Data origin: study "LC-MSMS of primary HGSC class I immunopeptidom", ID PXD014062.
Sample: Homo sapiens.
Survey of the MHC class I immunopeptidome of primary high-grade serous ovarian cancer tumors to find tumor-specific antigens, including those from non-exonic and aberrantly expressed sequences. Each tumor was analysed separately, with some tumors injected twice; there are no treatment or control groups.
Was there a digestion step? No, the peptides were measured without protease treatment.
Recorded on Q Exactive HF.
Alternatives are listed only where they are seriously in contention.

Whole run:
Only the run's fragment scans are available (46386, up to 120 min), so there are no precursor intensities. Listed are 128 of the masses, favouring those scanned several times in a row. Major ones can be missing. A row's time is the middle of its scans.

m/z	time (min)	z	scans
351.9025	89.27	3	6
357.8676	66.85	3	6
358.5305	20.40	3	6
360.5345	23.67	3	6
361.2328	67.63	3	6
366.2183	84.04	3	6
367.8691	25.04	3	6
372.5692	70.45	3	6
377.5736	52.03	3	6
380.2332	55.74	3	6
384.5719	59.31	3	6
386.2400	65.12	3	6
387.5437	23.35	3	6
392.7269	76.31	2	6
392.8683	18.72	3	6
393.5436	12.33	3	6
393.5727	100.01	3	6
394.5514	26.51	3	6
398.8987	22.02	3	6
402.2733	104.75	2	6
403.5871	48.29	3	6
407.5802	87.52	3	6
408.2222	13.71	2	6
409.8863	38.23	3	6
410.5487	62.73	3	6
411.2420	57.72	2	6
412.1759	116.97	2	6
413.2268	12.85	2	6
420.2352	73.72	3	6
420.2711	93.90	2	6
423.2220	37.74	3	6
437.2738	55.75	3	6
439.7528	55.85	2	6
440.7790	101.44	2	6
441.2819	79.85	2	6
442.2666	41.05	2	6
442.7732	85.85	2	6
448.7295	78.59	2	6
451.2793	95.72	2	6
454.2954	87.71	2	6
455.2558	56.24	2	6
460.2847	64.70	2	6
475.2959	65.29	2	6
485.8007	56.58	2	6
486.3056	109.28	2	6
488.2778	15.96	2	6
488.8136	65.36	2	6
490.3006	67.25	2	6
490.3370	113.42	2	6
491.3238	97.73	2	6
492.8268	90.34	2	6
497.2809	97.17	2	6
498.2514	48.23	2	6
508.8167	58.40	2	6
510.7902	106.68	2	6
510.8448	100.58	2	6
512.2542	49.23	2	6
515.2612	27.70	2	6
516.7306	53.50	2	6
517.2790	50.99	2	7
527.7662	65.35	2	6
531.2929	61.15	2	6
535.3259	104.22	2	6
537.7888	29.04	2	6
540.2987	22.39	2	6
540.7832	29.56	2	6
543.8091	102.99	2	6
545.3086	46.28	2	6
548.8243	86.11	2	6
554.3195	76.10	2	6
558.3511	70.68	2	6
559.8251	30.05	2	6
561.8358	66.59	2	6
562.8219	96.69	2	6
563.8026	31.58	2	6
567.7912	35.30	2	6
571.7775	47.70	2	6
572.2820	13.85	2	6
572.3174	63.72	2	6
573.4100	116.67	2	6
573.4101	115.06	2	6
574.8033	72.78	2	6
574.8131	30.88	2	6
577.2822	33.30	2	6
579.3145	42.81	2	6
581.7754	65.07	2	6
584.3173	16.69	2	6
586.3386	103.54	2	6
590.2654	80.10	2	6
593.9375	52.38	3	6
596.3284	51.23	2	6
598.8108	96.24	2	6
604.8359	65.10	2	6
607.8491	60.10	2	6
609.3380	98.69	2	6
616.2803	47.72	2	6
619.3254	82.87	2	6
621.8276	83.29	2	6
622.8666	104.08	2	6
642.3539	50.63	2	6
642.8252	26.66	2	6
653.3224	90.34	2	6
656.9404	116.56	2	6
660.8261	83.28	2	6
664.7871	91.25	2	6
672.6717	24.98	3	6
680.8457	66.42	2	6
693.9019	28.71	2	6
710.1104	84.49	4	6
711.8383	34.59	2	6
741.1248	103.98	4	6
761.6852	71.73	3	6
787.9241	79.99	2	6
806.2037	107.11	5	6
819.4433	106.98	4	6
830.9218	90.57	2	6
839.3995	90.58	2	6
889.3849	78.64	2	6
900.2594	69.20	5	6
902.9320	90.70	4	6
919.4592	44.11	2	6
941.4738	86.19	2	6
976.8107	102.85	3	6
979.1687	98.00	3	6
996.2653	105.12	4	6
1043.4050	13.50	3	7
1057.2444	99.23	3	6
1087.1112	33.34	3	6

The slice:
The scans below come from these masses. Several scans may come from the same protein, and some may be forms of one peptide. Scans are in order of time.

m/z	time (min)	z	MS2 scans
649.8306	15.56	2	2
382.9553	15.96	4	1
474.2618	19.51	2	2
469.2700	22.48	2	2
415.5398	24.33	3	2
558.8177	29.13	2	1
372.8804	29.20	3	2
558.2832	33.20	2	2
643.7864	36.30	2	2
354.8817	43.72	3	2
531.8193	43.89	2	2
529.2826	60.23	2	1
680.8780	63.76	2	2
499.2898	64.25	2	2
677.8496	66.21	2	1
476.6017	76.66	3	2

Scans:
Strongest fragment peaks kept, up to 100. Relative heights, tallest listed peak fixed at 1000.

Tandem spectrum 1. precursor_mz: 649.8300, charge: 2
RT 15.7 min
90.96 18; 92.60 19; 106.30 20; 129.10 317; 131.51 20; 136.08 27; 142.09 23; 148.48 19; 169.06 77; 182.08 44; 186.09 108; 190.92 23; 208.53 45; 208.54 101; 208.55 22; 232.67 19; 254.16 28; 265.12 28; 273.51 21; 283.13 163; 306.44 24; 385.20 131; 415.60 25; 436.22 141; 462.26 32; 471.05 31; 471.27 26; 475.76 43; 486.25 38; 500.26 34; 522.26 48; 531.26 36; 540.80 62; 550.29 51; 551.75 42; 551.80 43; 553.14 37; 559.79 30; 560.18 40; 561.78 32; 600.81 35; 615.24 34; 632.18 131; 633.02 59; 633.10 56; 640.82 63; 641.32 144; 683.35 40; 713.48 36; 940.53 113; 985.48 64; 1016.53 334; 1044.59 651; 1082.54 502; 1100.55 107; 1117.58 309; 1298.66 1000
Leading candidate: GQKKKNSNMTY (99%)
Peaks accounted for: 136.08 -> immonium Y | 169.06 -> b2-NH3 | 182.08 -> y1 | 186.09 -> b2 | 265.12 -> y2-H2O | 283.13 -> y2 | 500.26 -> b9-NH3++ | 550.29 -> b10-H2O++ | 640.82 -> precursor-H2O++ | 641.32 -> precursor-NH3++ | 985.48 -> y8 | 1016.53 -> b9 | 1100.55 -> b10-NH3 | 1117.58 -> b10 | 1298.66 -> precursor

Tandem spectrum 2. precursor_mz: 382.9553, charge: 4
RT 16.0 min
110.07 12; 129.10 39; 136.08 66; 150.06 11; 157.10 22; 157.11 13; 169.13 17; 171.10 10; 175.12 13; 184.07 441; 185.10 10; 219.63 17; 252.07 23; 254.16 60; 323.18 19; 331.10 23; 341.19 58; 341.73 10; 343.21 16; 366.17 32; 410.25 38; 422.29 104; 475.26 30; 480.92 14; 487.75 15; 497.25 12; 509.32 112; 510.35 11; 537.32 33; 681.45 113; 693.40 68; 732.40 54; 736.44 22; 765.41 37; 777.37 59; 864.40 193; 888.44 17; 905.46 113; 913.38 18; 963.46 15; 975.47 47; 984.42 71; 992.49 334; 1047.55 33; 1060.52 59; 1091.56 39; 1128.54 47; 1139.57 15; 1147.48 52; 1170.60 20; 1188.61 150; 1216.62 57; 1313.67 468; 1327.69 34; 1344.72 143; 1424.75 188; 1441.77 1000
Leading candidate: SPRPVSGMERERK (99%)
Peaks accounted for: 129.10 -> y1-H2O | 157.10 -> a2 | 171.10 -> b3++ | 219.63 -> b4++ | 254.16 -> int. PR | 323.18 -> b3-H2O | 341.19 -> b3 | 487.75 -> y8-H2O++ | 509.32 -> a5 | 537.32 -> b5 | 888.44 -> y7-NH3 | 905.46 -> y7 | 975.47 -> y8-NH3 | 992.49 -> y8 | 1091.56 -> y9 | 1170.60 -> y10-H2O | 1188.61 -> y10 | 1327.69 -> y11-NH3 | 1344.72 -> y11 | 1424.75 -> y12-NH3 | 1441.77 -> y12

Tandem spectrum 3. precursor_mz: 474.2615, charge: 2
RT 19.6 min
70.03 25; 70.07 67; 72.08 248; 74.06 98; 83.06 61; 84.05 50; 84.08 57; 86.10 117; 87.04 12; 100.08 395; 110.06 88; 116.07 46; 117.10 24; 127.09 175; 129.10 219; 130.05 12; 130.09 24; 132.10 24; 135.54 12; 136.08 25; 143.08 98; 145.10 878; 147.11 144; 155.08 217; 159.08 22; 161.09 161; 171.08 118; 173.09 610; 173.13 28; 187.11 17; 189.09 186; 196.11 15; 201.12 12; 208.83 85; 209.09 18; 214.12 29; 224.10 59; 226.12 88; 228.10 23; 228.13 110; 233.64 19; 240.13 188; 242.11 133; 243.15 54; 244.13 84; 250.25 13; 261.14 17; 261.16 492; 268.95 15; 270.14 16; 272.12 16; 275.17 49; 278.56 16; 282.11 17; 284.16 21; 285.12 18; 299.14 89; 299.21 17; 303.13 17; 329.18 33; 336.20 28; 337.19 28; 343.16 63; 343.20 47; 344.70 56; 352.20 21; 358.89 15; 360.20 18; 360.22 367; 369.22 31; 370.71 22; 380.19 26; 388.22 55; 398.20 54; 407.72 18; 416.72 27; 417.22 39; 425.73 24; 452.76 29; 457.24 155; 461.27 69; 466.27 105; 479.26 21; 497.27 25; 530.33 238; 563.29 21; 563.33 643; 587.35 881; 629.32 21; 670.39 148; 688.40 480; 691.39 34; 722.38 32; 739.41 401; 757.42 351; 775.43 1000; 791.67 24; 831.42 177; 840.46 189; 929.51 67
Leading candidate: ATSTGGIVNK (99%)
Peaks accounted for: 72.08 -> immonium V | 74.06 -> immonium T | 84.08 -> immonium K-NH3 | 86.10 -> immonium L/I | 129.10 -> y1-H2O | 130.09 -> y1-NH3 | 145.10 -> a2 | 147.11 -> y1 | 155.08 -> b2-H2O | 159.08 -> int. TG | 161.09 -> int. TS-CO | 171.08 -> int. TS-H2O | 173.09 -> b2 | 189.09 -> int. TS | 214.12 -> int. VN | 228.13 -> int. GGI | 242.11 -> b3-H2O | 243.15 -> y2-H2O | 244.13 -> y2-NH3 | 261.16 -> y2 | 303.13 -> int. STGG | 329.18 -> int. TGGI | 343.16 -> b4-H2O | 343.20 -> y3-NH3 | 344.70 -> y7++ | 360.22 -> y3 | 388.22 -> y8++ | 530.33 -> y5 | 587.35 -> y6 | 670.39 -> y7-H2O | 688.40 -> y7 | 757.42 -> y8-H2O | 775.43 -> y8

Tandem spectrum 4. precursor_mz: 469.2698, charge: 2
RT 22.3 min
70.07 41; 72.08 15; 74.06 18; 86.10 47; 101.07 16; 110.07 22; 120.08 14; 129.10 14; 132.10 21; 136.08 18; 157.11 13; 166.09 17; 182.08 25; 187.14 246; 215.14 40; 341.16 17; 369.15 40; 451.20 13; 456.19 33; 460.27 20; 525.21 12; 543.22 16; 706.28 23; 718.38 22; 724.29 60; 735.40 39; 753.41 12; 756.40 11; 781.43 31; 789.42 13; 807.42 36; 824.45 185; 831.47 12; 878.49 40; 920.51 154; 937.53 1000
Leading candidate: RPNGGPRAL (90%)
Peaks accounted for: 70.07 -> immonium P | 86.10 -> immonium L/I | 132.10 -> y1 | 460.27 -> precursor-H2O++ | 718.38 -> b7-NH3 | 735.40 -> b7 | 781.43 -> y8 | 789.42 -> b8-NH3 | 937.53 -> precursor

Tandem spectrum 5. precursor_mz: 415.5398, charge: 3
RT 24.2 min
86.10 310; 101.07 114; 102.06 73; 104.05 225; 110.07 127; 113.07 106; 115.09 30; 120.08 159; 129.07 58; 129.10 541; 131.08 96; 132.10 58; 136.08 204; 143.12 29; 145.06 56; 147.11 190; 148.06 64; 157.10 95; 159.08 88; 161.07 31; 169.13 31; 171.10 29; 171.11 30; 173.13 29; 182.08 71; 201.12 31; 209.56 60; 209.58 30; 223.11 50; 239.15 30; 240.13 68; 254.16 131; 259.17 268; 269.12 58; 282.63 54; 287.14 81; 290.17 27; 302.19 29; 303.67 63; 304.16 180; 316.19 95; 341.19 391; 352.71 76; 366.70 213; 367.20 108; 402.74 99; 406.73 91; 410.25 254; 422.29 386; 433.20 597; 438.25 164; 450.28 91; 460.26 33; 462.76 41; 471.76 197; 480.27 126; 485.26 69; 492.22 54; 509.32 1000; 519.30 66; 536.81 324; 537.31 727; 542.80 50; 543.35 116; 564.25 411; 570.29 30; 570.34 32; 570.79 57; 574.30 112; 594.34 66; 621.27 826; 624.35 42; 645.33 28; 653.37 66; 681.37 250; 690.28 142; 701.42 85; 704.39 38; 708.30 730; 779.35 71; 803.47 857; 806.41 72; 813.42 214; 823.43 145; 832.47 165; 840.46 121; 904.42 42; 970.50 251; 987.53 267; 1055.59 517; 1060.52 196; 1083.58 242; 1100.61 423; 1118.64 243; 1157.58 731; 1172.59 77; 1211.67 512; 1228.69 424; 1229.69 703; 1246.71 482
Relative to scan 2, this peptide measures about 284.19 Da lighter. Recurring here: scan 2's b3, b3++ and b5. Moved by the same mass: scan 2's y7 to 621.27 (y5 here), y8 to 708.30 (y6 here), y10 to 904.42 (y8 here), y11 to 1060.52 (y9 here), y12 to 1157.58 (y10 here).
Leading candidate: SPRPVSGMERE (99%)
Peaks accounted for: 102.06 -> immonium E | 104.05 -> immonium M | 148.06 -> y1 | 157.10 -> a2 | 171.10 -> b3++ | 282.63 -> y4++ | 287.14 -> y2-NH3 | 303.67 -> b6-H2O++ | 304.16 -> y2 | 341.19 -> b3 | 410.25 -> a4 | 433.20 -> y3 | 438.25 -> b4 | 450.28 -> int. PRPV | 509.32 -> a5 | 519.30 -> b5-H2O | 537.31 -> b5 | 564.25 -> y4 | 570.29 -> y10-H2O++ | 594.34 -> int. PRPVSG | 621.27 -> y5 | 624.35 -> b6 | 653.37 -> a7 | 681.37 -> b7 | 690.28 -> y6-H2O | 708.30 -> y6 | 904.42 -> y8 | 1060.52 -> y9 | 1157.58 -> y10

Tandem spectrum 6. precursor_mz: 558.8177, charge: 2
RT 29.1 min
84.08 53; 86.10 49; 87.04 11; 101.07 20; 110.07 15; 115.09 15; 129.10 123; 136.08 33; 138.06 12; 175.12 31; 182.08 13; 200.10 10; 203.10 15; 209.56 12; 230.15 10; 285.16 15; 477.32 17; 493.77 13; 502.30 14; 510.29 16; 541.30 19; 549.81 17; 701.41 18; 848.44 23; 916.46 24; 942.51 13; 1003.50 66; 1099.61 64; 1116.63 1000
Leading candidate: STARHLYLR (55%)
Peaks accounted for: 86.10 -> immonium L/I | 110.07 -> immonium H | 136.08 -> immonium Y | 175.12 -> y1 | 200.10 -> b4-NH3++ | 549.81 -> precursor-H2O++ | 701.41 -> y5 | 942.51 -> b8 | 1116.63 -> precursor

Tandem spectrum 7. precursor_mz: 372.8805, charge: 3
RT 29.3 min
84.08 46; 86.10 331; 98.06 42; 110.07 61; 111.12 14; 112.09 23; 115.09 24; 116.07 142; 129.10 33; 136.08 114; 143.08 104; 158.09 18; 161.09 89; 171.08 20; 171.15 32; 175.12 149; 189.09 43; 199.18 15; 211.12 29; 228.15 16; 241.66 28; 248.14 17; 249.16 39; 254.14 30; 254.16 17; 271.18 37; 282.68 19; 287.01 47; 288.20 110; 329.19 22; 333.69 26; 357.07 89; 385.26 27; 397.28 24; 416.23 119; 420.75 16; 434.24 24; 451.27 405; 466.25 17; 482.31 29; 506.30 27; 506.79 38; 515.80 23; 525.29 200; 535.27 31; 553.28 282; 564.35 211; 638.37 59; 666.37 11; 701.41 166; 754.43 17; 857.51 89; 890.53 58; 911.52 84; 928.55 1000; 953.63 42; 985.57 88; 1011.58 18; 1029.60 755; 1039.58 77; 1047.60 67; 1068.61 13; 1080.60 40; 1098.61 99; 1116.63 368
Leading candidate: STARHLYLR (99%)
Peaks accounted for: 86.10 -> immonium L/I | 110.07 -> immonium H | 112.09 -> immonium R-NH3 | 136.08 -> immonium Y | 158.09 -> y1-NH3 | 161.09 -> a2 | 171.08 -> b2-H2O | 175.12 -> y1 | 189.09 -> b2 | 228.15 -> int. AR | 271.18 -> y2-NH3 | 282.68 -> y4++ | 288.20 -> y2 | 329.19 -> int. TAR | 333.69 -> b6++ | 416.23 -> b4 | 420.75 -> y6-NH3++ | 434.24 -> y3-NH3 | 451.27 -> y3 | 466.25 -> int. TARH | 506.30 -> y8-H2O++ | 506.79 -> y8-NH3++ | 525.29 -> a5 | 535.27 -> b5-H2O | 553.28 -> b5 | 564.35 -> y4 | 638.37 -> a6 | 666.37 -> b6 | 701.41 -> y5 | 857.51 -> y6 | 911.52 -> y7-NH3 | 928.55 -> y7 | 1011.58 -> y8-H2O | 1029.60 -> y8 | 1116.63 -> precursor

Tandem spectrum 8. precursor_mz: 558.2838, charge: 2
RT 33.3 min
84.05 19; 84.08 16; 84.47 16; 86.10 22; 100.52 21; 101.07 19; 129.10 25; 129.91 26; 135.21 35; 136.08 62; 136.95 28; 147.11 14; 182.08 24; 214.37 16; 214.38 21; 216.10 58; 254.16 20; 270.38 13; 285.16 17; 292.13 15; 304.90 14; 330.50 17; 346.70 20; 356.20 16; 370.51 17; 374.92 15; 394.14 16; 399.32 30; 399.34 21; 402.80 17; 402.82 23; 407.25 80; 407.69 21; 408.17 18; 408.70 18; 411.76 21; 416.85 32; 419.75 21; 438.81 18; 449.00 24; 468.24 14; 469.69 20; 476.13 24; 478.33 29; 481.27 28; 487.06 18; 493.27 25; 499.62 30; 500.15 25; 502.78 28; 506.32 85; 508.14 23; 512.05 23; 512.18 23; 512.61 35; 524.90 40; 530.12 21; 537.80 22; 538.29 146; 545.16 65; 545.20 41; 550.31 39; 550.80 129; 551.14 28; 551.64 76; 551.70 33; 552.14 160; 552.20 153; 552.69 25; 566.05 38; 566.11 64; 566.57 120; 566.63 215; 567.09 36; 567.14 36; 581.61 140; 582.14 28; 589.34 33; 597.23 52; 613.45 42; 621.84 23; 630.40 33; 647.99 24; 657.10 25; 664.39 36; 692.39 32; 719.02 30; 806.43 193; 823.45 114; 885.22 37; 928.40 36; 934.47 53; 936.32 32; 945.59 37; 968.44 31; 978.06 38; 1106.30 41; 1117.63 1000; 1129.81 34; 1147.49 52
Leading candidate: RLHVGENQY (90%)
Peaks accounted for: 84.05 -> immonium E-H2O | 86.10 -> immonium L/I | 101.07 -> immonium Q | 136.08 -> immonium Y | 182.08 -> y1 | 292.13 -> y2-H2O | 346.70 -> b6++ | 407.25 -> b3 | 478.33 -> a4 | 506.32 -> b4 | 664.39 -> a6 | 692.39 -> b6 | 806.43 -> b7

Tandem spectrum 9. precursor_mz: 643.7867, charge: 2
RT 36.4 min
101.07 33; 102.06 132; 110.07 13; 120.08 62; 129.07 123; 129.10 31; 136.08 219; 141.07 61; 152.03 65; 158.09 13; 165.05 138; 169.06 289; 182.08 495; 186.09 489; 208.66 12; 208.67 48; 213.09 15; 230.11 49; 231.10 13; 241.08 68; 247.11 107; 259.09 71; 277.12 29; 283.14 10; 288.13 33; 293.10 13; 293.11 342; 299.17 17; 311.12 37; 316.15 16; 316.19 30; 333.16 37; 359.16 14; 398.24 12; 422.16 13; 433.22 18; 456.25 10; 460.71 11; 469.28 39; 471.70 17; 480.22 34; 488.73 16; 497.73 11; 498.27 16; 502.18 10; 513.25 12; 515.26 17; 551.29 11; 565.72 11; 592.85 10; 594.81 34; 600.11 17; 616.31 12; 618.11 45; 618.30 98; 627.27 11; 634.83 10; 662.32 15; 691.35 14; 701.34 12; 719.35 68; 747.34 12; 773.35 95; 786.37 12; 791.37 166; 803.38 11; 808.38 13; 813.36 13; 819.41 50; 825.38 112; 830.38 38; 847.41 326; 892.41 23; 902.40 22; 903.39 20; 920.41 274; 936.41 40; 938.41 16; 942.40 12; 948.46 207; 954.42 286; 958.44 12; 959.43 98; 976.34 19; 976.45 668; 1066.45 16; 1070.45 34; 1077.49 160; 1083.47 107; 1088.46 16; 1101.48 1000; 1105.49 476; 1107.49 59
Leading candidate: GQFERTQEEY (99%)
Peaks accounted for: 101.07 -> immonium Q | 102.06 -> immonium E | 120.08 -> immonium F | 136.08 -> immonium Y | 158.09 -> a2 | 169.06 -> b2-NH3 | 182.08 -> y1 | 186.09 -> b2 | 230.11 -> int. TQ | 231.10 -> int. EE-CO | 241.08 -> int. EE-H2O | 259.09 -> int. EE | 277.12 -> int. FE | 293.11 -> y2-H2O | 311.12 -> y2 | 333.16 -> b3 | 359.16 -> int. TQE | 422.16 -> y3-H2O | 433.22 -> int. FER | 480.22 -> b8-NH3++ | 488.73 -> b8++ | 515.26 -> int. ERTQ | 618.30 -> b5 | 701.34 -> b6-H2O | 719.35 -> b6 | 819.41 -> a7 | 825.38 -> y6 | 830.38 -> b7-NH3 | 847.41 -> b7 | 936.41 -> y7-H2O | 948.46 -> a8 | 954.42 -> y7 | 958.44 -> b8-H2O | 959.43 -> b8-NH3 | 976.45 -> b8 | 1077.49 -> a9 | 1083.47 -> y8-H2O | 1088.46 -> b9-NH3 | 1101.48 -> y8 | 1105.49 -> b9

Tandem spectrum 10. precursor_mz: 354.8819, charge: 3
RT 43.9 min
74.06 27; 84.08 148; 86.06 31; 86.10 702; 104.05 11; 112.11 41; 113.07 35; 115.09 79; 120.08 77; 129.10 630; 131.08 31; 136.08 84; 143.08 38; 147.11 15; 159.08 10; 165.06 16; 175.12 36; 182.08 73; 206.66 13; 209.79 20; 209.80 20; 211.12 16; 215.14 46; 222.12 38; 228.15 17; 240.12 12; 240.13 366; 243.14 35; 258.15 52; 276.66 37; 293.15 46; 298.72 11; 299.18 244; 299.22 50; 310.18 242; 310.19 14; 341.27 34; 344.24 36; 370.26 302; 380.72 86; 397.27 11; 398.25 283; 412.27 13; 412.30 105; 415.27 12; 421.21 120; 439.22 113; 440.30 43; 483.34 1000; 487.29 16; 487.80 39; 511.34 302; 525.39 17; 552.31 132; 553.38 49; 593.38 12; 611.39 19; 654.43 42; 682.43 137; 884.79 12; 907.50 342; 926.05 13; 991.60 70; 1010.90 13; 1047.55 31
Leading candidate: AARVIIEKY (99%)
Peaks accounted for: 84.08 -> immonium K-NH3 | 86.10 -> immonium L/I | 115.09 -> a2 | 136.08 -> immonium Y | 143.08 -> b2 | 182.08 -> y1 | 276.66 -> y4++ | 293.15 -> y2-NH3 | 299.18 -> b3 | 310.18 -> y2 | 370.26 -> a4 | 398.25 -> b4 | 421.21 -> y3-H2O | 439.22 -> y3 | 440.30 -> int. ARVI | 483.34 -> a5 | 487.29 -> y8-H2O++ | 511.34 -> b5 | 552.31 -> y4 | 991.60 -> y8

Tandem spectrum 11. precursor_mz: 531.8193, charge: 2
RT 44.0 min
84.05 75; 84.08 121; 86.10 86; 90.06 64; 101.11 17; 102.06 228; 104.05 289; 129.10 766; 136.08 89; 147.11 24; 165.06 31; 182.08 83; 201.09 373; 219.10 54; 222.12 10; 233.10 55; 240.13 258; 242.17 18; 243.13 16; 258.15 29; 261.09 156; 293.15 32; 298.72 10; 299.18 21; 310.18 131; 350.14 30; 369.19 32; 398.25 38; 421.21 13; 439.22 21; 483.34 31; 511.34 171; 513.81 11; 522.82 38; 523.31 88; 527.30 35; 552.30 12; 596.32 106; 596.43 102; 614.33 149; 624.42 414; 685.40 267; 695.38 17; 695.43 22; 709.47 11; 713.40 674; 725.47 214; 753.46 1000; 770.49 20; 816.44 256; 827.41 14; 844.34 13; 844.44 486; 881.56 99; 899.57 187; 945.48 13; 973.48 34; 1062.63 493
The same neutral mass as scan 10, at another charge and at about the same time. Recurring here: that scan's b3, b4, b5, y1, y2, y3 and y4.
Leading candidate: AARVIIEKY (99%)
Peaks accounted for: 84.05 -> immonium E-H2O | 84.08 -> immonium K-NH3 | 86.10 -> immonium L/I | 101.11 -> immonium K | 102.06 -> immonium E | 136.08 -> immonium Y | 182.08 -> y1 | 293.15 -> y2-NH3 | 299.18 -> b3 | 310.18 -> y2 | 398.25 -> b4 | 421.21 -> y3-H2O | 439.22 -> y3 | 483.34 -> a5 | 511.34 -> b5 | 522.82 -> precursor-H2O++ | 552.30 -> y4 | 596.43 -> a6 | 624.42 -> b6 | 725.47 -> a7 | 753.46 -> b7 | 881.56 -> b8 | 1062.63 -> precursor

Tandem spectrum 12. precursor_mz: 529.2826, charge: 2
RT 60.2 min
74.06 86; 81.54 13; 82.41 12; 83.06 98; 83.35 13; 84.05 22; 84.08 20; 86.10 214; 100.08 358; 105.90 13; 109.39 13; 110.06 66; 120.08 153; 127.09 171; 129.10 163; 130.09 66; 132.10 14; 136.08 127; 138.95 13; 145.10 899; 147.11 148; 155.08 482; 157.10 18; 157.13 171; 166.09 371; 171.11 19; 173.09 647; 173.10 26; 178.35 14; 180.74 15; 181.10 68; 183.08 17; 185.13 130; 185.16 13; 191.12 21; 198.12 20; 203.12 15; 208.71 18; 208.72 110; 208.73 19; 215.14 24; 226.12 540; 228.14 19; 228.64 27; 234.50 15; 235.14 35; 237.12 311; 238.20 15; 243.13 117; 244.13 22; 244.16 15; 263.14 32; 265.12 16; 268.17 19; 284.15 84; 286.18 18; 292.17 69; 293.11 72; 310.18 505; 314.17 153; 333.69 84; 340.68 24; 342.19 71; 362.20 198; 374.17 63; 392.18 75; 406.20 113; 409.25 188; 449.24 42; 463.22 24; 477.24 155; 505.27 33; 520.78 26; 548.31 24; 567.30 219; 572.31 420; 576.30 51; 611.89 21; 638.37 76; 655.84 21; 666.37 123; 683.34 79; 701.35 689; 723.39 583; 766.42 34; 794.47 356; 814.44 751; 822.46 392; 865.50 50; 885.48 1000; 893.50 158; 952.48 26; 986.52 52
Leading candidate: ATALEYVYK (99%)
Peaks accounted for: 74.06 -> immonium T | 84.05 -> immonium E-H2O | 84.08 -> immonium K-NH3 | 86.10 -> immonium L/I | 129.10 -> y1-H2O | 130.09 -> y1-NH3 | 136.08 -> immonium Y | 145.10 -> a2 | 147.11 -> y1 | 155.08 -> b2-H2O | 157.13 -> int. AL-CO | 173.09 -> b2 | 185.13 -> int. AL | 215.14 -> int. LE-CO | 226.12 -> b3-H2O | 235.14 -> int. YV-CO | 243.13 -> int. LE | 244.13 -> b3 | 263.14 -> int. YV | 265.12 -> int. EY-CO | 268.17 -> int. TAL-H2O | 286.18 -> int. TAL | 292.17 -> y2-H2O | 293.11 -> int. EY | 310.18 -> y2 | 314.17 -> int. ALE | 374.17 -> int. EYV-H2O | 392.18 -> int. EYV | 406.20 -> int. LEY | 409.25 -> y3 | 477.24 -> int. ALEY | 505.27 -> int. LEYV | 572.31 -> y4 | 683.34 -> y5-H2O | 701.35 -> y5 | 814.44 -> y6 | 885.48 -> y7 | 986.52 -> y8

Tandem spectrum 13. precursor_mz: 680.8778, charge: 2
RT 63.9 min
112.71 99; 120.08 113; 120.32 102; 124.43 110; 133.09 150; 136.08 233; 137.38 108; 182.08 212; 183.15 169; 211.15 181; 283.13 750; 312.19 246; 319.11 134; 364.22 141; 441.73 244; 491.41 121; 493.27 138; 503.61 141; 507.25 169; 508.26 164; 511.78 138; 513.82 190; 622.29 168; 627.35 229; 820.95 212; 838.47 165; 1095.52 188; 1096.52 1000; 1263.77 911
Leading candidate: IQKQEQIPLTY (90%)
Peaks accounted for: 136.08 -> immonium Y | 182.08 -> y1 | 283.13 -> y2 | 312.19 -> int. PLT | 493.27 -> y4 | 627.35 -> b5

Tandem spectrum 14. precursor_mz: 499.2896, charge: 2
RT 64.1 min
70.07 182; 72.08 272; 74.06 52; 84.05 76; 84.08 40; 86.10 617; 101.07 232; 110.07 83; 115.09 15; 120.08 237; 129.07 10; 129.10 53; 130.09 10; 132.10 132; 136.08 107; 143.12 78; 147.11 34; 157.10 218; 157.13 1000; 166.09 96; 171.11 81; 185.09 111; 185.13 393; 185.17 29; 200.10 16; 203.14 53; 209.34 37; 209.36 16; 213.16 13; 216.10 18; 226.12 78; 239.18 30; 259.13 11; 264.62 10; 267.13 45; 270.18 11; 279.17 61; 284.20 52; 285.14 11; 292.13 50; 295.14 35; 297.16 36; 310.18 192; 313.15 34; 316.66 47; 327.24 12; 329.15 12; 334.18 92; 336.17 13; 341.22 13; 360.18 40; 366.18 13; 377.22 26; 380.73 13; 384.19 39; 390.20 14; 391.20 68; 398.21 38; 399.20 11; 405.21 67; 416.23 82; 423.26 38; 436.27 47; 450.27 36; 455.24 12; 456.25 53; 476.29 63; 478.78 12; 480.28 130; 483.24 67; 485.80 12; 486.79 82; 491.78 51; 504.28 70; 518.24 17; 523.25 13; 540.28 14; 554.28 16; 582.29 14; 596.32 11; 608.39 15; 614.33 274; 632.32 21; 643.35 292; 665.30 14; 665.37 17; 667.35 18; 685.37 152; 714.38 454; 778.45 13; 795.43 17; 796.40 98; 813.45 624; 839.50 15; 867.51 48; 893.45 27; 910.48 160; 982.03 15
Leading candidate: AIVAYGLYK (99%)
Peaks accounted for: 72.08 -> immonium V | 84.08 -> immonium K-NH3 | 86.10 -> immonium L/I | 129.10 -> y1-H2O | 130.09 -> y1-NH3 | 136.08 -> immonium Y | 143.12 -> int. VA-CO | 147.11 -> y1 | 157.13 -> a2 | 171.11 -> int. VA | 185.13 -> b2 | 185.17 -> int. IV-CO | 213.16 -> int. IV | 284.20 -> b3 | 292.13 -> int. AYG | 310.18 -> y2 | 334.18 -> int. VAY | 391.20 -> int. VAYG | 405.21 -> int. AYGL | 423.26 -> y3 | 480.28 -> y4 | 643.35 -> y5 | 714.38 -> y6 | 813.45 -> y7
Likely co-fragmented peptide: SPQAPTHFL, charge 2, m/z 499.26; its peaks: 132.10 -> y1 | 185.09 -> b2 | 279.17 -> y2 | 313.15 -> b3 | 384.19 -> b4 | 416.23 -> y3 | 582.29 -> b6 | 614.33 -> y5 | 685.37 -> y6 | 910.48 -> y8

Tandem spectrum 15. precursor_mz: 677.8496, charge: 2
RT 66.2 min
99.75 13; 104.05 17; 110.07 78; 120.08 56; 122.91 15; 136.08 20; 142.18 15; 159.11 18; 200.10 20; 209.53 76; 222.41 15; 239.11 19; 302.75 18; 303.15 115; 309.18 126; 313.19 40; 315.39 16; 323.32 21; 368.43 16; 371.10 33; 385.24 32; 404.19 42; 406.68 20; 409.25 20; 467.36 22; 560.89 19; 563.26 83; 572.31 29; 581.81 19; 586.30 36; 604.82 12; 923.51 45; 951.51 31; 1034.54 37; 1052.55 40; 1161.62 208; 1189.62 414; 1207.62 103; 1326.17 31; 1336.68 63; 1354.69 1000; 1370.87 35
Leading candidate: RQYDKFLTHF (90%)
Peaks accounted for: 110.07 -> immonium H | 120.08 -> immonium F | 136.08 -> immonium Y | 303.15 -> y2 | 404.19 -> y3 | 563.26 -> b4 | 586.30 -> b9-H2O++ | 923.51 -> a7 | 951.51 -> b7 | 1034.54 -> b8-H2O | 1052.55 -> b8 | 1161.62 -> a9 | 1189.62 -> b9 | 1354.69 -> precursor

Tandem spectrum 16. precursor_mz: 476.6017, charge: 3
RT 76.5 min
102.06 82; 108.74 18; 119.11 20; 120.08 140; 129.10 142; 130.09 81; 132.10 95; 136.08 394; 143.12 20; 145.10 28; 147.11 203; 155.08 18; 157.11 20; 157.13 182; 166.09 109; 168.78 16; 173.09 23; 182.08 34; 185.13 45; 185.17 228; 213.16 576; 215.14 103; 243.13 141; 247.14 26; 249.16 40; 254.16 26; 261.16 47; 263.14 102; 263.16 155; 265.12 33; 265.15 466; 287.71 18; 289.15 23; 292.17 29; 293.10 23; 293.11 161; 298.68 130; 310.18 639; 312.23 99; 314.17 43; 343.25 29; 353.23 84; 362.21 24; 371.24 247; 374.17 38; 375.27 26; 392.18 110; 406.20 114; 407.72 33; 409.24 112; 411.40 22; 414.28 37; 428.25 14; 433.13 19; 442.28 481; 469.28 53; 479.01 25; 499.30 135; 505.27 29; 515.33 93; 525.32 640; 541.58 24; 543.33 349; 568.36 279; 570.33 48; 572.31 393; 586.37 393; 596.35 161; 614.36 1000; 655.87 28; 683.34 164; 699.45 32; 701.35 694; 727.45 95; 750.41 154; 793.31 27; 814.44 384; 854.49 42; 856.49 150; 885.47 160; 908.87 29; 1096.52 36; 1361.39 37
Against scan 12, the neutral mass is about 370.23 Da heavier. The peaks in common include scan 12's y1, y2, y3, y4, y5, y6 and y7. Moved by the same mass: that scan's b2 to 543.33 (b5 here), b3 to 614.36 (b6 here).
Leading candidate: RTIATALEYVYK (99%)
Peaks accounted for: 102.06 -> immonium E | 129.10 -> y1-H2O | 130.09 -> y1-NH3 | 136.08 -> immonium Y | 145.10 -> int. AT-CO | 147.11 -> y1 | 155.08 -> int. AT-H2O | 157.13 -> int. IA-CO | 173.09 -> int. AT | 185.13 -> int. IA | 215.14 -> int. TI | 243.13 -> int. LE | 263.14 -> int. YV | 263.16 -> b5-H2O++ | 265.12 -> int. EY-CO | 292.17 -> y2-H2O | 293.11 -> int. EY | 298.68 -> b6-H2O++ | 310.18 -> y2 | 314.17 -> int. ALE | 343.25 -> a3 | 353.23 -> b3-H2O | 371.24 -> b3 | 374.17 -> int. EYV-H2O | 392.18 -> int. EYV | 406.20 -> int. LEY | 407.72 -> y6++ | 409.24 -> y3 | 414.28 -> a4 | 442.28 -> b4 | 505.27 -> int. LEYV | 515.33 -> a5 | 525.32 -> b5-H2O | 543.33 -> b5 | 572.31 -> y4 | 586.37 -> a6 | 596.35 -> b6-H2O | 614.36 -> b6 | 683.34 -> y5-H2O | 699.45 -> a7 | 701.35 -> y5 | 727.45 -> b7 | 814.44 -> y6 | 856.49 -> b8 | 885.47 -> y7

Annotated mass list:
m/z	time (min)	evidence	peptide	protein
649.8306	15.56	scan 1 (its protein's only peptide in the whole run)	GQKKKNSNMTY	ELF3 (rests on one peptide)
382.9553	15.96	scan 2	SPRPVSGMERERK	CSNK1D
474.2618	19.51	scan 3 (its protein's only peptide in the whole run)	ATSTGGIVNK	ASRGL1 (rests on one peptide)
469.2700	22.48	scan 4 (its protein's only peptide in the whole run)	RPNGGPRAL	HOXB4 (rests on one peptide)
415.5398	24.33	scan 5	SPRPVSGMERE	CSNK1D
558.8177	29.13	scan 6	STARHLYLR (uncertain)	RPS19, if the peptide is right
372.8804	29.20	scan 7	STARHLYLR	RPS19
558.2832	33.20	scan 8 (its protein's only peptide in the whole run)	RLHVGENQY	ZNF606 (rests on one peptide)
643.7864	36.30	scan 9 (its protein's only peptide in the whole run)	GQFERTQEEY	VCAN (rests on one peptide)
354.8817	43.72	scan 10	AARVIIEKY	RPS17
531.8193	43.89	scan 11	AARVIIEKY	RPS17
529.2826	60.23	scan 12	ATALEYVYK	BLOC1S1
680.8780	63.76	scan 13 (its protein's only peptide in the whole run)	IQKQEQIPLTY	OMA1 (rests on one peptide)
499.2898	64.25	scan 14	AIVAYGLYK	HIGD1A
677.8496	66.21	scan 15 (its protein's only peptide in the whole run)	RQYDKFLTHF	FBXO33 (rests on one peptide)
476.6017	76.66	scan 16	RTIATALEYVYK	BLOC1S1

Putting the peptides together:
- Scans 2 and 5: 2 peptides of Casein kinase I isoform delta (CSNK1D, P48730). These scans cover residues 356-368 of its 415 residues.
- Scans 12 and 16: 2 peptides of Biogenesis of lysosome-related organelles complex 1 subunit 1 (BLOC1S1, P78537). These scans cover residues 134-145 of its 153 residues.